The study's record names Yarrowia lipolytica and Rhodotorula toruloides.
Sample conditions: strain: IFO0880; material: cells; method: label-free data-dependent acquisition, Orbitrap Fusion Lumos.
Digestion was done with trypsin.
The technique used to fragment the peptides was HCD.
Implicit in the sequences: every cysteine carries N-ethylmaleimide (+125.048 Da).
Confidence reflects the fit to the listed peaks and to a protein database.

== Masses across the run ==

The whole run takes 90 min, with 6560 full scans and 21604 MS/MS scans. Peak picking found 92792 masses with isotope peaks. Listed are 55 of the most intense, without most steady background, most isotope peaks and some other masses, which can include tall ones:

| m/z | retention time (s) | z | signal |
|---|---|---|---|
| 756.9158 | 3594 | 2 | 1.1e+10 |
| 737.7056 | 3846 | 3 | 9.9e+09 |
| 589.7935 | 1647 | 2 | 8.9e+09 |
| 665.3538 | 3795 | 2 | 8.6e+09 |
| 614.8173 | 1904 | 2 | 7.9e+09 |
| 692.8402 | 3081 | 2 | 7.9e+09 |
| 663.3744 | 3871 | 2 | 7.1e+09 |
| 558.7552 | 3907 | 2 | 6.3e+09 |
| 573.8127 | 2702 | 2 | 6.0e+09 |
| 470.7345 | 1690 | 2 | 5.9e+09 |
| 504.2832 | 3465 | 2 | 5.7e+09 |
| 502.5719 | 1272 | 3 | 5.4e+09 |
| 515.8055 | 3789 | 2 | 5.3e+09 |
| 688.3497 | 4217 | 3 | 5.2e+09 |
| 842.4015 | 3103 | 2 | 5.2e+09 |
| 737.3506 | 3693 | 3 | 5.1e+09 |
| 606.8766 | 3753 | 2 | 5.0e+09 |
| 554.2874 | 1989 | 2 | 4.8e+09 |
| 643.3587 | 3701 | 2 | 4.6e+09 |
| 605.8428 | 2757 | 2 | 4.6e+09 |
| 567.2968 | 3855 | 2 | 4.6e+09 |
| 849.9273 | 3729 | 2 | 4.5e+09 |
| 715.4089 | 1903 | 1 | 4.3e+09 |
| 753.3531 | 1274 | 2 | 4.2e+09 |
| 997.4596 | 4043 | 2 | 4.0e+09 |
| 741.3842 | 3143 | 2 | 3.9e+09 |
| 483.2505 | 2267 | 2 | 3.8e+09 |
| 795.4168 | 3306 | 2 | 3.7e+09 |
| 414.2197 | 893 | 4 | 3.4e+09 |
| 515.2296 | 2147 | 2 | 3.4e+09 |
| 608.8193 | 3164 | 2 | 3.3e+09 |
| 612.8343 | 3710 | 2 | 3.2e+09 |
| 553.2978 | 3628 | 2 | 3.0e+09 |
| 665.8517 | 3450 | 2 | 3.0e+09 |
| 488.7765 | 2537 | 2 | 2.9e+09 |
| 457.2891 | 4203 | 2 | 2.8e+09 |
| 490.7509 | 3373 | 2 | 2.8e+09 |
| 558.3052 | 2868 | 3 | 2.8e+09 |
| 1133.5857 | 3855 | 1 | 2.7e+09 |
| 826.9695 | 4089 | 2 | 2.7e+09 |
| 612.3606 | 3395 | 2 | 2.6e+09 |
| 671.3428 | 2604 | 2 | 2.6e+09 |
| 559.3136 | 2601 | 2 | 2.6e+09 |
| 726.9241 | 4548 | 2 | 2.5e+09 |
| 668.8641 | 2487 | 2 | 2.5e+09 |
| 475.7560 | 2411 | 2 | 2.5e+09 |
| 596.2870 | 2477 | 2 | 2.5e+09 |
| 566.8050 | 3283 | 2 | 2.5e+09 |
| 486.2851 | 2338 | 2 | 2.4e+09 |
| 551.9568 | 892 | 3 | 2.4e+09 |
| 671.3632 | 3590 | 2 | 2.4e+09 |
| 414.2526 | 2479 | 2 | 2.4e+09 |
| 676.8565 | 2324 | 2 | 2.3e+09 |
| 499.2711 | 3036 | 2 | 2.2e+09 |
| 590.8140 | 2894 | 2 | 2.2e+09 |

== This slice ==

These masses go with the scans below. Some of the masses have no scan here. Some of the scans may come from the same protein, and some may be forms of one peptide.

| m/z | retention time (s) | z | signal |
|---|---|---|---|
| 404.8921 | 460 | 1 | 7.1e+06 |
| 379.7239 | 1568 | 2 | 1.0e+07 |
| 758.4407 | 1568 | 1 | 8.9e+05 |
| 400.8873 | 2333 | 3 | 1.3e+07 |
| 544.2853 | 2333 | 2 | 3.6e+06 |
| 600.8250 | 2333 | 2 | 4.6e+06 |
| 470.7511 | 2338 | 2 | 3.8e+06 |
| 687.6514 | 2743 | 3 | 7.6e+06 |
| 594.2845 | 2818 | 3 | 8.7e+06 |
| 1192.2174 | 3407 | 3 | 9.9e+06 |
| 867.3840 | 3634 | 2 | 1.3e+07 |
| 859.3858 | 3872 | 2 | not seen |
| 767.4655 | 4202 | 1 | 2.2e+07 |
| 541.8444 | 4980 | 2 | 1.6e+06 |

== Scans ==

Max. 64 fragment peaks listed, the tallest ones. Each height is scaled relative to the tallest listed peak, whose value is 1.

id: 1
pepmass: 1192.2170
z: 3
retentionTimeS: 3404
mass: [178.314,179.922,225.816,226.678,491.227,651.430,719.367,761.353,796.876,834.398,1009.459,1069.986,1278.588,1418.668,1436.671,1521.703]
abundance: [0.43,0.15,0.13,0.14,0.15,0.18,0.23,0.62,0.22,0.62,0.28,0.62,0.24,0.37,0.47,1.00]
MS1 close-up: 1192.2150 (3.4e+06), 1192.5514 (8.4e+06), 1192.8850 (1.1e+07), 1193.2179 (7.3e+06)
Annotated peaks: 719.367 y8; 761.353 y16++; 796.876 y17++; 834.398 y9; 1069.986 y23++; 1278.588 b11; 1418.668 b13-H2O; 1436.671 b13; 1521.703 y16
Best match: APHTLNWEELSSAPSTSSSAPSTSESVN(+0.98)GTTAANGK (0.60)
Protein: Ubiquitin-activating enzyme E1-like (FGENESH: predicted gene_10.172, A0A0K3CII7), if the peptide is right

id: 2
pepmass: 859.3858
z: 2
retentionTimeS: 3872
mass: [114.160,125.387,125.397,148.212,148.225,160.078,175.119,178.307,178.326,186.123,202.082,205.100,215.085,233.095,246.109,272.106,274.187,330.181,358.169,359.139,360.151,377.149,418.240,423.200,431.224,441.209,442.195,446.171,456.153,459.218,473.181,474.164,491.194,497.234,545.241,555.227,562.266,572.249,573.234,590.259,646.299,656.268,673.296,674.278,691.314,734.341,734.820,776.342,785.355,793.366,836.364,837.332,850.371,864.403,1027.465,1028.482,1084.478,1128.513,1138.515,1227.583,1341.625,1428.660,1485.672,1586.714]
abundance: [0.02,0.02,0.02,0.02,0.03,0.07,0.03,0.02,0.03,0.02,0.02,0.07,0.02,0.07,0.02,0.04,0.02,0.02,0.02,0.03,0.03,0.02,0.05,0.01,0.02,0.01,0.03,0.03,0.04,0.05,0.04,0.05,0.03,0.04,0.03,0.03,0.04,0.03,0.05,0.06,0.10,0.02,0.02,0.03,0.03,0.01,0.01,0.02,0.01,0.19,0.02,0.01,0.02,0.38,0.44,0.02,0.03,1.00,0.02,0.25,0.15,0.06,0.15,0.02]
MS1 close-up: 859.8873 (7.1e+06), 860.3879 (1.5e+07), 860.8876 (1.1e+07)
Annotated peaks: 175.119 y1; 202.082 int(SN); 205.100 a2; 215.085 b2-H2O; 233.095 b2; 246.109 int(TGS); 272.106 b3-H2O; 274.187 y2; 359.139 b4-H2O; 360.151 int(TGSN); 377.149 b4; 418.240 y4; 473.181 b5-H2O; 474.164 b5-NH3; 491.194 b5; 562.266 a6; 572.249 b6-H2O; 573.234 b6-NH3; 590.259 b6; 646.299 y5; 673.296 b7-H2O; 674.278 b7-NH3; 691.314 b7; 734.341 y13-H2O++; 776.342 y6-NH3; 785.355 y14-NH3++; 793.366 y6; 836.364 b8-H2O; 864.403 y7; 1027.465 y8; 1128.513 y9; 1227.583 y10; 1341.625 y11; 1428.660 y12; 1485.672 y13; 1586.714 y14
Best match: MTGSNVTYAFCGSVR (0.99)
Protein: 40S ribosomal protein S21 (FGENESH: predicted gene_6.340, A0A061ASF9)

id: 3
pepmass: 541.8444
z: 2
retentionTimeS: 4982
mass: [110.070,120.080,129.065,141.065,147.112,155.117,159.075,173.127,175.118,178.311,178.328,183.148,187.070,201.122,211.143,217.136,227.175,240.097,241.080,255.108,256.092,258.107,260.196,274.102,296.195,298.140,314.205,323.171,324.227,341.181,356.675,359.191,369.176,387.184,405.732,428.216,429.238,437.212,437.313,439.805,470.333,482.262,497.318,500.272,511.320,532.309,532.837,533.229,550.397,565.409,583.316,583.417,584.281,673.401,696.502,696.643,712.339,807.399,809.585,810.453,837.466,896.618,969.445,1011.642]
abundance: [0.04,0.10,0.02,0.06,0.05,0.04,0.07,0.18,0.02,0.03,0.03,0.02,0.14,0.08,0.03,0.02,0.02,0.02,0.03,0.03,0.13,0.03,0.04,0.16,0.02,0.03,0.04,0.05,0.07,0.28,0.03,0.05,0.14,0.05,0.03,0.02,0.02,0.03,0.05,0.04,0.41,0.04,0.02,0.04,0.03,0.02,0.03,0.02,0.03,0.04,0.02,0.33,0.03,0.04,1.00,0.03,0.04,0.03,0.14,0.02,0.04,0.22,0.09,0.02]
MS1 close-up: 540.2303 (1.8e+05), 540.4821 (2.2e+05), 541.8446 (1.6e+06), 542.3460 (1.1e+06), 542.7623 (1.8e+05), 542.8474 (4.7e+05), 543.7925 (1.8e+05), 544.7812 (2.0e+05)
Annotated peaks: 147.112 y1; 159.075 a2; 173.127 int(SI-CO); 183.148 int(LP-CO); 187.070 b2; 201.122 int(SI); 211.143 int(LP); 227.175 int(IL); 256.092 b3-H2O; 260.196 y2; 274.102 b3; 296.195 int(SIL-H2O); 314.205 int(SIL); 324.227 int(LLP); 359.191 a4; 369.176 b4-H2O; 387.184 b4; 437.313 int(ILLP); 439.805 y8-H2O++; 470.333 y4; 482.262 b5-H2O; 497.318 y9-H2O++; 500.272 b5; 532.837 prec-H2O++; 583.417 y5; 696.502 y6; 809.585 y7; 896.618 y8; 1011.642 y9
Best match: ADSILLPLIK (0.99)
Protein: CCR4-NOT transcriptional complex subunit CAF120 (Rt10032_c02g0962, A0A511KAB9)

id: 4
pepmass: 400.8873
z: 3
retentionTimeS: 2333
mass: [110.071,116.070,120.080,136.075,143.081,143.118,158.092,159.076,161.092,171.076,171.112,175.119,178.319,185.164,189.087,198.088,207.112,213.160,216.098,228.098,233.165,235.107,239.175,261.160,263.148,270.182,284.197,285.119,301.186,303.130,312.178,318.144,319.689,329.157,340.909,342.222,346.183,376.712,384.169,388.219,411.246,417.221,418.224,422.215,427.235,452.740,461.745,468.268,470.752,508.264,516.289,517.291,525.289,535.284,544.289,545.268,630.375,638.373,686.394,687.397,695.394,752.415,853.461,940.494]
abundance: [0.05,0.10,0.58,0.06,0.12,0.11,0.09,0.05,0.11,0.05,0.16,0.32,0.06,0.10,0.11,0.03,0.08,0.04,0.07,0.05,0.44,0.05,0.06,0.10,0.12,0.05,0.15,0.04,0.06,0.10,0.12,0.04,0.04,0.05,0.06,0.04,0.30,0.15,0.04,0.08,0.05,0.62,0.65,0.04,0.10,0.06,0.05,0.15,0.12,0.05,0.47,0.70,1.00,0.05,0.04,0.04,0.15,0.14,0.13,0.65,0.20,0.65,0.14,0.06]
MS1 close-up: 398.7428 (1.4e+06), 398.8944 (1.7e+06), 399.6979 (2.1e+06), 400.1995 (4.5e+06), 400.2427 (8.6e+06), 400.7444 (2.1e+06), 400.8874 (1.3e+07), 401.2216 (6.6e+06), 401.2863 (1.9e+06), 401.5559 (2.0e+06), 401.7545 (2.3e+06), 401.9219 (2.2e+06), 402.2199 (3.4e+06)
Annotated peaks: 110.071 H immonium; 120.080 F immonium; 143.118 int(GI-CO); 158.092 y1-NH3; 159.076 int(TG); 161.092 int(ST-CO); 171.076 int(ST-H2O); 171.112 int(GI); 175.119 y1; 189.087 int(ST); 198.088 int(TGG-H2O); 207.112 int(FS-CO); 216.098 int(TGG); 233.165 a2; 235.107 int(FS); 261.160 b2; 263.148 y5++; 303.130 int(STGG); 312.178 y2; 319.689 y6++; 376.712 y8++; 411.246 y3; 427.235 y9++; 461.745 y10-H2O++; 468.268 y4; 470.752 y10++; 508.264 y5-NH3; 525.289 y5; 535.284 y11-H2O++; 544.289 y11++; 545.268 b6-H2O; 638.373 y6; 695.394 y7; 752.415 y8; 853.461 y9; 940.494 y10
Best match: IFSTGGIGGVHR (0.99)
Protein: BY PROTMAP: gi|342321307|gb|EGU13241.1| Indigoidine synthase A-like protein [Rhodotorula glutinis ATCC 204091] (FGENESH: predicted gene_9.334, A0A0K3CKA7)

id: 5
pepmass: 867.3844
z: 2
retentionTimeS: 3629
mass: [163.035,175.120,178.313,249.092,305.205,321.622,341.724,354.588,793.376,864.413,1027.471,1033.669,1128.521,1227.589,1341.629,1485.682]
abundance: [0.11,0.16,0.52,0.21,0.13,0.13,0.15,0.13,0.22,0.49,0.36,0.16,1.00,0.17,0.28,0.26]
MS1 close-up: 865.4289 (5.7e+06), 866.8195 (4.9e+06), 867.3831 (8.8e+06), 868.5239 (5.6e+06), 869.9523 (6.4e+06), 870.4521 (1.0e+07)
Compared with scan 2, this peptide measures about 16.00 Da heavier. Shared peaks include that scan's y1, y6, y7, y8, y9, y10, y11 and y13. Moved by the same mass: that scan's b2 to 249.092.
Annotated peaks: 175.120 y1; 249.092 b2; 793.376 y6; 864.413 y7; 1027.471 y8; 1128.521 y9; 1227.589 y10; 1341.629 y11; 1485.682 y13
Best match: M(+15.99)TGSNVTYAFCGSVR (0.99)
Protein: 40S ribosomal protein S21 (FGENESH: predicted gene_6.340, A0A061ASF9)

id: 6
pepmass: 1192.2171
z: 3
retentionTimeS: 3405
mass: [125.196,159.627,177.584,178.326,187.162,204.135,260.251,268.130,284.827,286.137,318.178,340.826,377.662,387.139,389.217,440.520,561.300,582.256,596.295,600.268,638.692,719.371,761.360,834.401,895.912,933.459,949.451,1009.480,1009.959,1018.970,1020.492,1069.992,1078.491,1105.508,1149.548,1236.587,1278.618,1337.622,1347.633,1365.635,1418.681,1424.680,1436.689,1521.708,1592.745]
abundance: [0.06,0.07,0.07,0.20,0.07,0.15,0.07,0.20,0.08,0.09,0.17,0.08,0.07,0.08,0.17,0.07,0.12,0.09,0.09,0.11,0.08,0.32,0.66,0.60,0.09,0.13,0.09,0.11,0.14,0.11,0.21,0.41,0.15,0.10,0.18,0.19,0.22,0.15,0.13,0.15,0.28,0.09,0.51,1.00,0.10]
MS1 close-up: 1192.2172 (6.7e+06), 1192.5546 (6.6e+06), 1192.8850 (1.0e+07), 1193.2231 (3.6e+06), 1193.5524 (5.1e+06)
Annotated peaks: 204.135 y2; 318.178 y3; 389.217 y4; 561.300 y6; 596.295 b10++; 719.371 y8; 761.360 y16++; 834.401 y9; 895.912 b17-H2O++; 933.459 y10; 949.451 b8; 1018.970 b20-NH3++; 1020.492 y11; 1069.992 y23++; 1078.491 b9; 1105.508 y24++; 1149.548 y12; 1236.587 y13; 1278.618 b11; 1337.622 y14; 1347.633 b12-H2O; 1365.635 b12; 1418.681 b13-H2O; 1436.689 b13; 1521.708 y16; 1592.745 y17
Best match: APHTLNWEELSSAPSTSSSAPSTSESVN(+0.98)GTTAANGK (0.99)
Protein: Ubiquitin-activating enzyme E1-like (FGENESH: predicted gene_10.172, A0A0K3CII7)

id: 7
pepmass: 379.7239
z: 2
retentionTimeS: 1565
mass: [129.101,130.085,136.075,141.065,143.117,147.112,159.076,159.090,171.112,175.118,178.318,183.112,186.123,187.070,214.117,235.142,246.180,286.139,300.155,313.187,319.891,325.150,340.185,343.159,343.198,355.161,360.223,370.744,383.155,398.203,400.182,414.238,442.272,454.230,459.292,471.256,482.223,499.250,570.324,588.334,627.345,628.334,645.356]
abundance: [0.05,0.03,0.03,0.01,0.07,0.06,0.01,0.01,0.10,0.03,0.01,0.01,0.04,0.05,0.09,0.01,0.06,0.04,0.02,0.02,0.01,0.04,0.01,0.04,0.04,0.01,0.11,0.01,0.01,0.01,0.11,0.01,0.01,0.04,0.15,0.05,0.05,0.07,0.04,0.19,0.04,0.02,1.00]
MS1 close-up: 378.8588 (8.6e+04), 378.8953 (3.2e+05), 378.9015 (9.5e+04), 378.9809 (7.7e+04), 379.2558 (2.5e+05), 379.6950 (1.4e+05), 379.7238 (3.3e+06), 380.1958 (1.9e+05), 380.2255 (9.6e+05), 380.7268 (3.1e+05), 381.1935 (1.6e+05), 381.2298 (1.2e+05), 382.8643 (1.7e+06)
Annotated peaks: 129.101 y1-H2O; 130.085 y1-NH3; 143.117 a2; 147.112 y1; 159.076 int(GE-CO); 171.112 b2; 186.123 int(VN-CO); 187.070 int(GE); 214.117 int(VN); 246.180 y2; 286.139 int(GEV); 300.155 b3; 313.187 int(VNV); 325.150 int(EVN-H2O); 343.159 int(EVN); 343.198 y3-NH3; 360.223 y3; 400.182 int(GEVN); 459.292 y4; 570.324 y5-H2O; 588.334 y5; 627.345 y6-H2O; 628.334 y6-NH3; 645.356 y6
Best match: LGEVNVK (0.95)
Protein: BY PROTMAP: gi|472585171|gb|EMS22737.1| xaa-pro aminopeptidase [Rhodosporidium toruloides NP11] gi|647400063|emb|CDR45168.1| RHTO0S10e05952g1_1 [Rhodosporidium toruloides] (FGENESH: predicted gene_6.155, A0A0K3CFN2)

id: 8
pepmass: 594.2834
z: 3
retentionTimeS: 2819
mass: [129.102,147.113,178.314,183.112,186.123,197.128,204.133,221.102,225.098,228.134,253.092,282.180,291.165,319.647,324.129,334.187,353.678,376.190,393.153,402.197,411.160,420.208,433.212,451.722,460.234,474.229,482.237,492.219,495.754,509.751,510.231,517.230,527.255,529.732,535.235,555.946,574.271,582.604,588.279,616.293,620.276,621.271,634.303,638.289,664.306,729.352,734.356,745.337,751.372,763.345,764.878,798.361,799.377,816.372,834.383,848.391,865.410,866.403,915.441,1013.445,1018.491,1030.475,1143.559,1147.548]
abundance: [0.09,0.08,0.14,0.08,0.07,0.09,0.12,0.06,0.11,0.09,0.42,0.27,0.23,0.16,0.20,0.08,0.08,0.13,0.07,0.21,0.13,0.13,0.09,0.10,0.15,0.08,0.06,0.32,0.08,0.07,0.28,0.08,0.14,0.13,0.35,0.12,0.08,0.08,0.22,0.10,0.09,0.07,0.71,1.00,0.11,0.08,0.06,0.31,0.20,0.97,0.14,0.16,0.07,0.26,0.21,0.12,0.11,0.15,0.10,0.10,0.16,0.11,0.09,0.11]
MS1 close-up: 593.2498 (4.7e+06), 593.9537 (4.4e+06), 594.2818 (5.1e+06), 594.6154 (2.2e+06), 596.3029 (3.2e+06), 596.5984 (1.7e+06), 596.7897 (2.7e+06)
Annotated peaks: none made
Best match: not identified

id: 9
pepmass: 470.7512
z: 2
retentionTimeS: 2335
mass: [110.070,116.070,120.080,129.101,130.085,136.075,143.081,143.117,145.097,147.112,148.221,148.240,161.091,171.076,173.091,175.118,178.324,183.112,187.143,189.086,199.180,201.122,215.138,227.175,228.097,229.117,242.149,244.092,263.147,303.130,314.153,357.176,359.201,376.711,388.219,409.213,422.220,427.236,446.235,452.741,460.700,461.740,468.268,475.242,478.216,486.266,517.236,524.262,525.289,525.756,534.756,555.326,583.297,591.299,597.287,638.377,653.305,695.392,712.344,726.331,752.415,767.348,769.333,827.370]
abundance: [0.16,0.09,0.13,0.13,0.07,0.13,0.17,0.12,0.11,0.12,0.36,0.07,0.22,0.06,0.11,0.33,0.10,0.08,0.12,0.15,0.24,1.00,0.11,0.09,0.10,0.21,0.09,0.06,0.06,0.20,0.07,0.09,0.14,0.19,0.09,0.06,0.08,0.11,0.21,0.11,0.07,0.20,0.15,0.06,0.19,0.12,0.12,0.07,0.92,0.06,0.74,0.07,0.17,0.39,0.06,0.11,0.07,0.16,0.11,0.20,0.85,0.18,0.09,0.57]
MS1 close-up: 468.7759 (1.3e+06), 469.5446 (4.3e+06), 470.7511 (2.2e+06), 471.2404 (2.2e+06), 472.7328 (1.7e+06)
Relative to scan 4, the neutral mass is about 260.15 Da lighter. Recurring here: scan 4's y4, y5, y5++, y6, y7, y8, y8++ and y9++.
Annotated peaks: 110.070 H immonium; 161.091 a2; 171.076 b2-H2O; 175.118 y1; 189.086 b2; 228.097 b3-H2O; 263.147 y5++; 303.130 b4; 376.711 y8++; 427.236 y9++; 461.740 prec-H2O++; 468.268 y4; 525.289 y5; 638.377 y6; 695.392 y7; 752.415 y8
Best match: STGGIGGVHR (0.99)
Protein: BY PROTMAP: gi|342321307|gb|EGU13241.1| Indigoidine synthase A-like protein [Rhodotorula glutinis ATCC 204091] (FGENESH: predicted gene_9.334, A0A0K3CKA7)

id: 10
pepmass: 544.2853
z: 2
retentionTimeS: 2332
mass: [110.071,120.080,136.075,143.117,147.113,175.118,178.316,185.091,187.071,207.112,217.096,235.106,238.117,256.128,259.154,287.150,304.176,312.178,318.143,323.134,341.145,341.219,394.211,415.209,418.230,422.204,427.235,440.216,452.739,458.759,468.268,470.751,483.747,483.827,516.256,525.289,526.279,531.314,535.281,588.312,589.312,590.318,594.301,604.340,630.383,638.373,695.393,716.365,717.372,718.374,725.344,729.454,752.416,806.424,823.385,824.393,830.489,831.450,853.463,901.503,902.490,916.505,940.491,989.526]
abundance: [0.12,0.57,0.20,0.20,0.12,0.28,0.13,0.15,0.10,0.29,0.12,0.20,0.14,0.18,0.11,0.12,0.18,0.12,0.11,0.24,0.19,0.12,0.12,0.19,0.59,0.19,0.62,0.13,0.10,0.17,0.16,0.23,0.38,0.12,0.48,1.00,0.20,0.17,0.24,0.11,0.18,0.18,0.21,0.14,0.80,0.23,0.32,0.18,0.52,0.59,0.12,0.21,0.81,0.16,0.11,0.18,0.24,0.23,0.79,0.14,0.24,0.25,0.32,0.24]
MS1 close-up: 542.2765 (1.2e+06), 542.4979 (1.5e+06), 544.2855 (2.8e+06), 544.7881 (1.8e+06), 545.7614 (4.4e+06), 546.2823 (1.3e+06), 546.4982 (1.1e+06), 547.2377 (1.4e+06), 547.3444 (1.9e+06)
Compared with scan 4, the neutral mass is about 113.08 Da lighter. The two peak together, so the shorter may have broken off the longer in the ion source. The peaks in common include scan 4's y5, y6, y7, y8, y9, y9++, y10 and y10++.
Annotated peaks: 110.071 H immonium; 120.080 F immonium; 175.118 y1; 207.112 a2; 217.096 b2-H2O; 235.106 b2; 312.178 y2; 318.143 b3-H2O; 418.230 y9-H2O++; 427.235 y9++; 468.268 y4; 470.751 y10++; 525.289 y5; 535.281 prec-H2O++; 638.373 y6; 695.393 y7; 752.416 y8; 853.463 y9; 940.491 y10
Best match: FSTGGIGGVHR (0.99)
Protein: BY PROTMAP: gi|342321307|gb|EGU13241.1| Indigoidine synthase A-like protein [Rhodotorula glutinis ATCC 204091] (FGENESH: predicted gene_9.334, A0A0K3CKA7)

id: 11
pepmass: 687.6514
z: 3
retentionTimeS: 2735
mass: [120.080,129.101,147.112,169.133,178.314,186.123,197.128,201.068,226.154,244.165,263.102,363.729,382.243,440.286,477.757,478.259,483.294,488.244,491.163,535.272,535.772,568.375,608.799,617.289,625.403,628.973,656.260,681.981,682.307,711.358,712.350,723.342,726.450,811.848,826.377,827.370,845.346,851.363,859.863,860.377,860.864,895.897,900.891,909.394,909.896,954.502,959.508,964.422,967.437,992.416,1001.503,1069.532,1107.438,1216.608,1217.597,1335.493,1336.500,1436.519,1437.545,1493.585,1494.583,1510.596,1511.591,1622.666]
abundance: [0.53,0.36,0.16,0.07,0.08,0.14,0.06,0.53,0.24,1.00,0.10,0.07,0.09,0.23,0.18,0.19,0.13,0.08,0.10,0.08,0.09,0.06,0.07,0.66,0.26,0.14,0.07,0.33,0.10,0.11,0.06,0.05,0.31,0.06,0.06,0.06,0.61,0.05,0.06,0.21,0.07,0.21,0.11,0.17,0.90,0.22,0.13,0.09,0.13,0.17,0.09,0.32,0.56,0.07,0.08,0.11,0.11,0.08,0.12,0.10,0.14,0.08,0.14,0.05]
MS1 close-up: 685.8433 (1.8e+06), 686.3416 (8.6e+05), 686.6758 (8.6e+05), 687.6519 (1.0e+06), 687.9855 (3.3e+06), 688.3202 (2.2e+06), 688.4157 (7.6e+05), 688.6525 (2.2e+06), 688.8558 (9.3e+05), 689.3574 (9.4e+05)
Annotated peaks: 120.080 F immonium; 129.101 y1-H2O; 147.112 y1; 169.133 int(PV-CO); 186.123 int(GK); 197.128 int(PV); 226.154 y2-H2O; 244.165 y2; 263.102 int(FD); 363.729 y7++; 382.243 int(GKPV); 440.286 y4; 477.757 y8++; 478.259 y8++ isotope; 488.244 b4; 535.272 y9++; 535.772 y9++ isotope; 568.375 y5; 608.799 y10++; 617.289 b5; 625.403 y6; 681.981 prec-NH3+++; 726.450 y7; 845.346 b6; 859.863 b13++; 900.891 b14-NH3++; 909.394 b14++; 954.502 y8; 964.422 a7; 992.416 b7; 1069.532 y9; 1107.438 b8; 1216.608 y10; 1335.493 b9; 1336.500 b9 isotope
Best match: RETTECFDCTGKPVPK (0.99)
Protein: Ubiquitin-activating enzyme E1-like (FGENESH: predicted gene_10.172, A0A0K3CII7)

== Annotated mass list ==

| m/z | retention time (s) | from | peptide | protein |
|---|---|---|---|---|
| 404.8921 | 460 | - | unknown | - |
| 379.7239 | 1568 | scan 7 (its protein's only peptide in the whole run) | LGEVNVK | BY PROTMAP: gi|472585171|gb|EMS22737.1| xaa-pro aminopeptidase [Rhodosporidium toruloides NP11] gi|647400063|emb|CDR45168.1| RHTO0S10e05952g1_1 [Rhodosporidium toruloides] (A0A0K3CFN2) (rests on one peptide) |
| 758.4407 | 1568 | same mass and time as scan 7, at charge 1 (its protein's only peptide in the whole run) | LGEVNVK | BY PROTMAP: gi|472585171|gb|EMS22737.1| xaa-pro aminopeptidase [Rhodosporidium toruloides NP11] gi|647400063|emb|CDR45168.1| RHTO0S10e05952g1_1 [Rhodosporidium toruloides] (A0A0K3CFN2) (rests on one peptide) |
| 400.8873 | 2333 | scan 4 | IFSTGGIGGVHR | BY PROTMAP: gi|342321307|gb|EGU13241.1| Indigoidine synthase A-like protein [Rhodotorula glutinis ATCC 204091] (A0A0K3CKA7) |
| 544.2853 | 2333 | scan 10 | FSTGGIGGVHR | BY PROTMAP: gi|342321307|gb|EGU13241.1| Indigoidine synthase A-like protein [Rhodotorula glutinis ATCC 204091] (A0A0K3CKA7) |
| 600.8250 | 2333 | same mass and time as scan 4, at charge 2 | IFSTGGIGGVHR | BY PROTMAP: gi|342321307|gb|EGU13241.1| Indigoidine synthase A-like protein [Rhodotorula glutinis ATCC 204091] (A0A0K3CKA7) |
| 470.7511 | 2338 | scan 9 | STGGIGGVHR | BY PROTMAP: gi|342321307|gb|EGU13241.1| Indigoidine synthase A-like protein [Rhodotorula glutinis ATCC 204091] (A0A0K3CKA7) |
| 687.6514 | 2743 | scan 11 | RETTECFDCTGKPVPK | Ubiquitin-activating enzyme E1-like (A0A0K3CII7) |
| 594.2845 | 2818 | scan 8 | unknown | - |
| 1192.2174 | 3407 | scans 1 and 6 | APHTLNWEELSSAPSTSSSAPSTSESVN(+0.98)GTTAANGK | Ubiquitin-activating enzyme E1-like (A0A0K3CII7) |
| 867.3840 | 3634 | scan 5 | M(+15.99)TGSNVTYAFCGSVR | 40S ribosomal protein S21 (A0A061ASF9) |
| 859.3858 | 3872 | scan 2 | MTGSNVTYAFCGSVR | 40S ribosomal protein S21 (A0A061ASF9) |
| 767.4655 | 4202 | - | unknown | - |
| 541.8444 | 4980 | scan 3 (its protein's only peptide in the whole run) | ADSILLPLIK | CCR4-NOT transcriptional complex subunit CAF120 (A0A511KAB9) (rests on one peptide) |

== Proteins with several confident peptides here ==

- Scans 4, 9 and 10: 3 peptides of BY PROTMAP: gi|342321307|gb|EGU13241.1| Indigoidine synthase A-like protein [Rhodotorula glutinis ATCC 204091] (FGENESH: predicted gene_9.334, A0A0K3CKA7). These scans cover residues 165-176 of its 780 residues.
- Scans 6 and 11: 2 peptides of Ubiquitin-activating enzyme E1-like (FGENESH: predicted gene_10.172, A0A0K3CII7). These scans cover residues 166-181 and 285-320 of its 647 residues. Scan 1 may belong here too.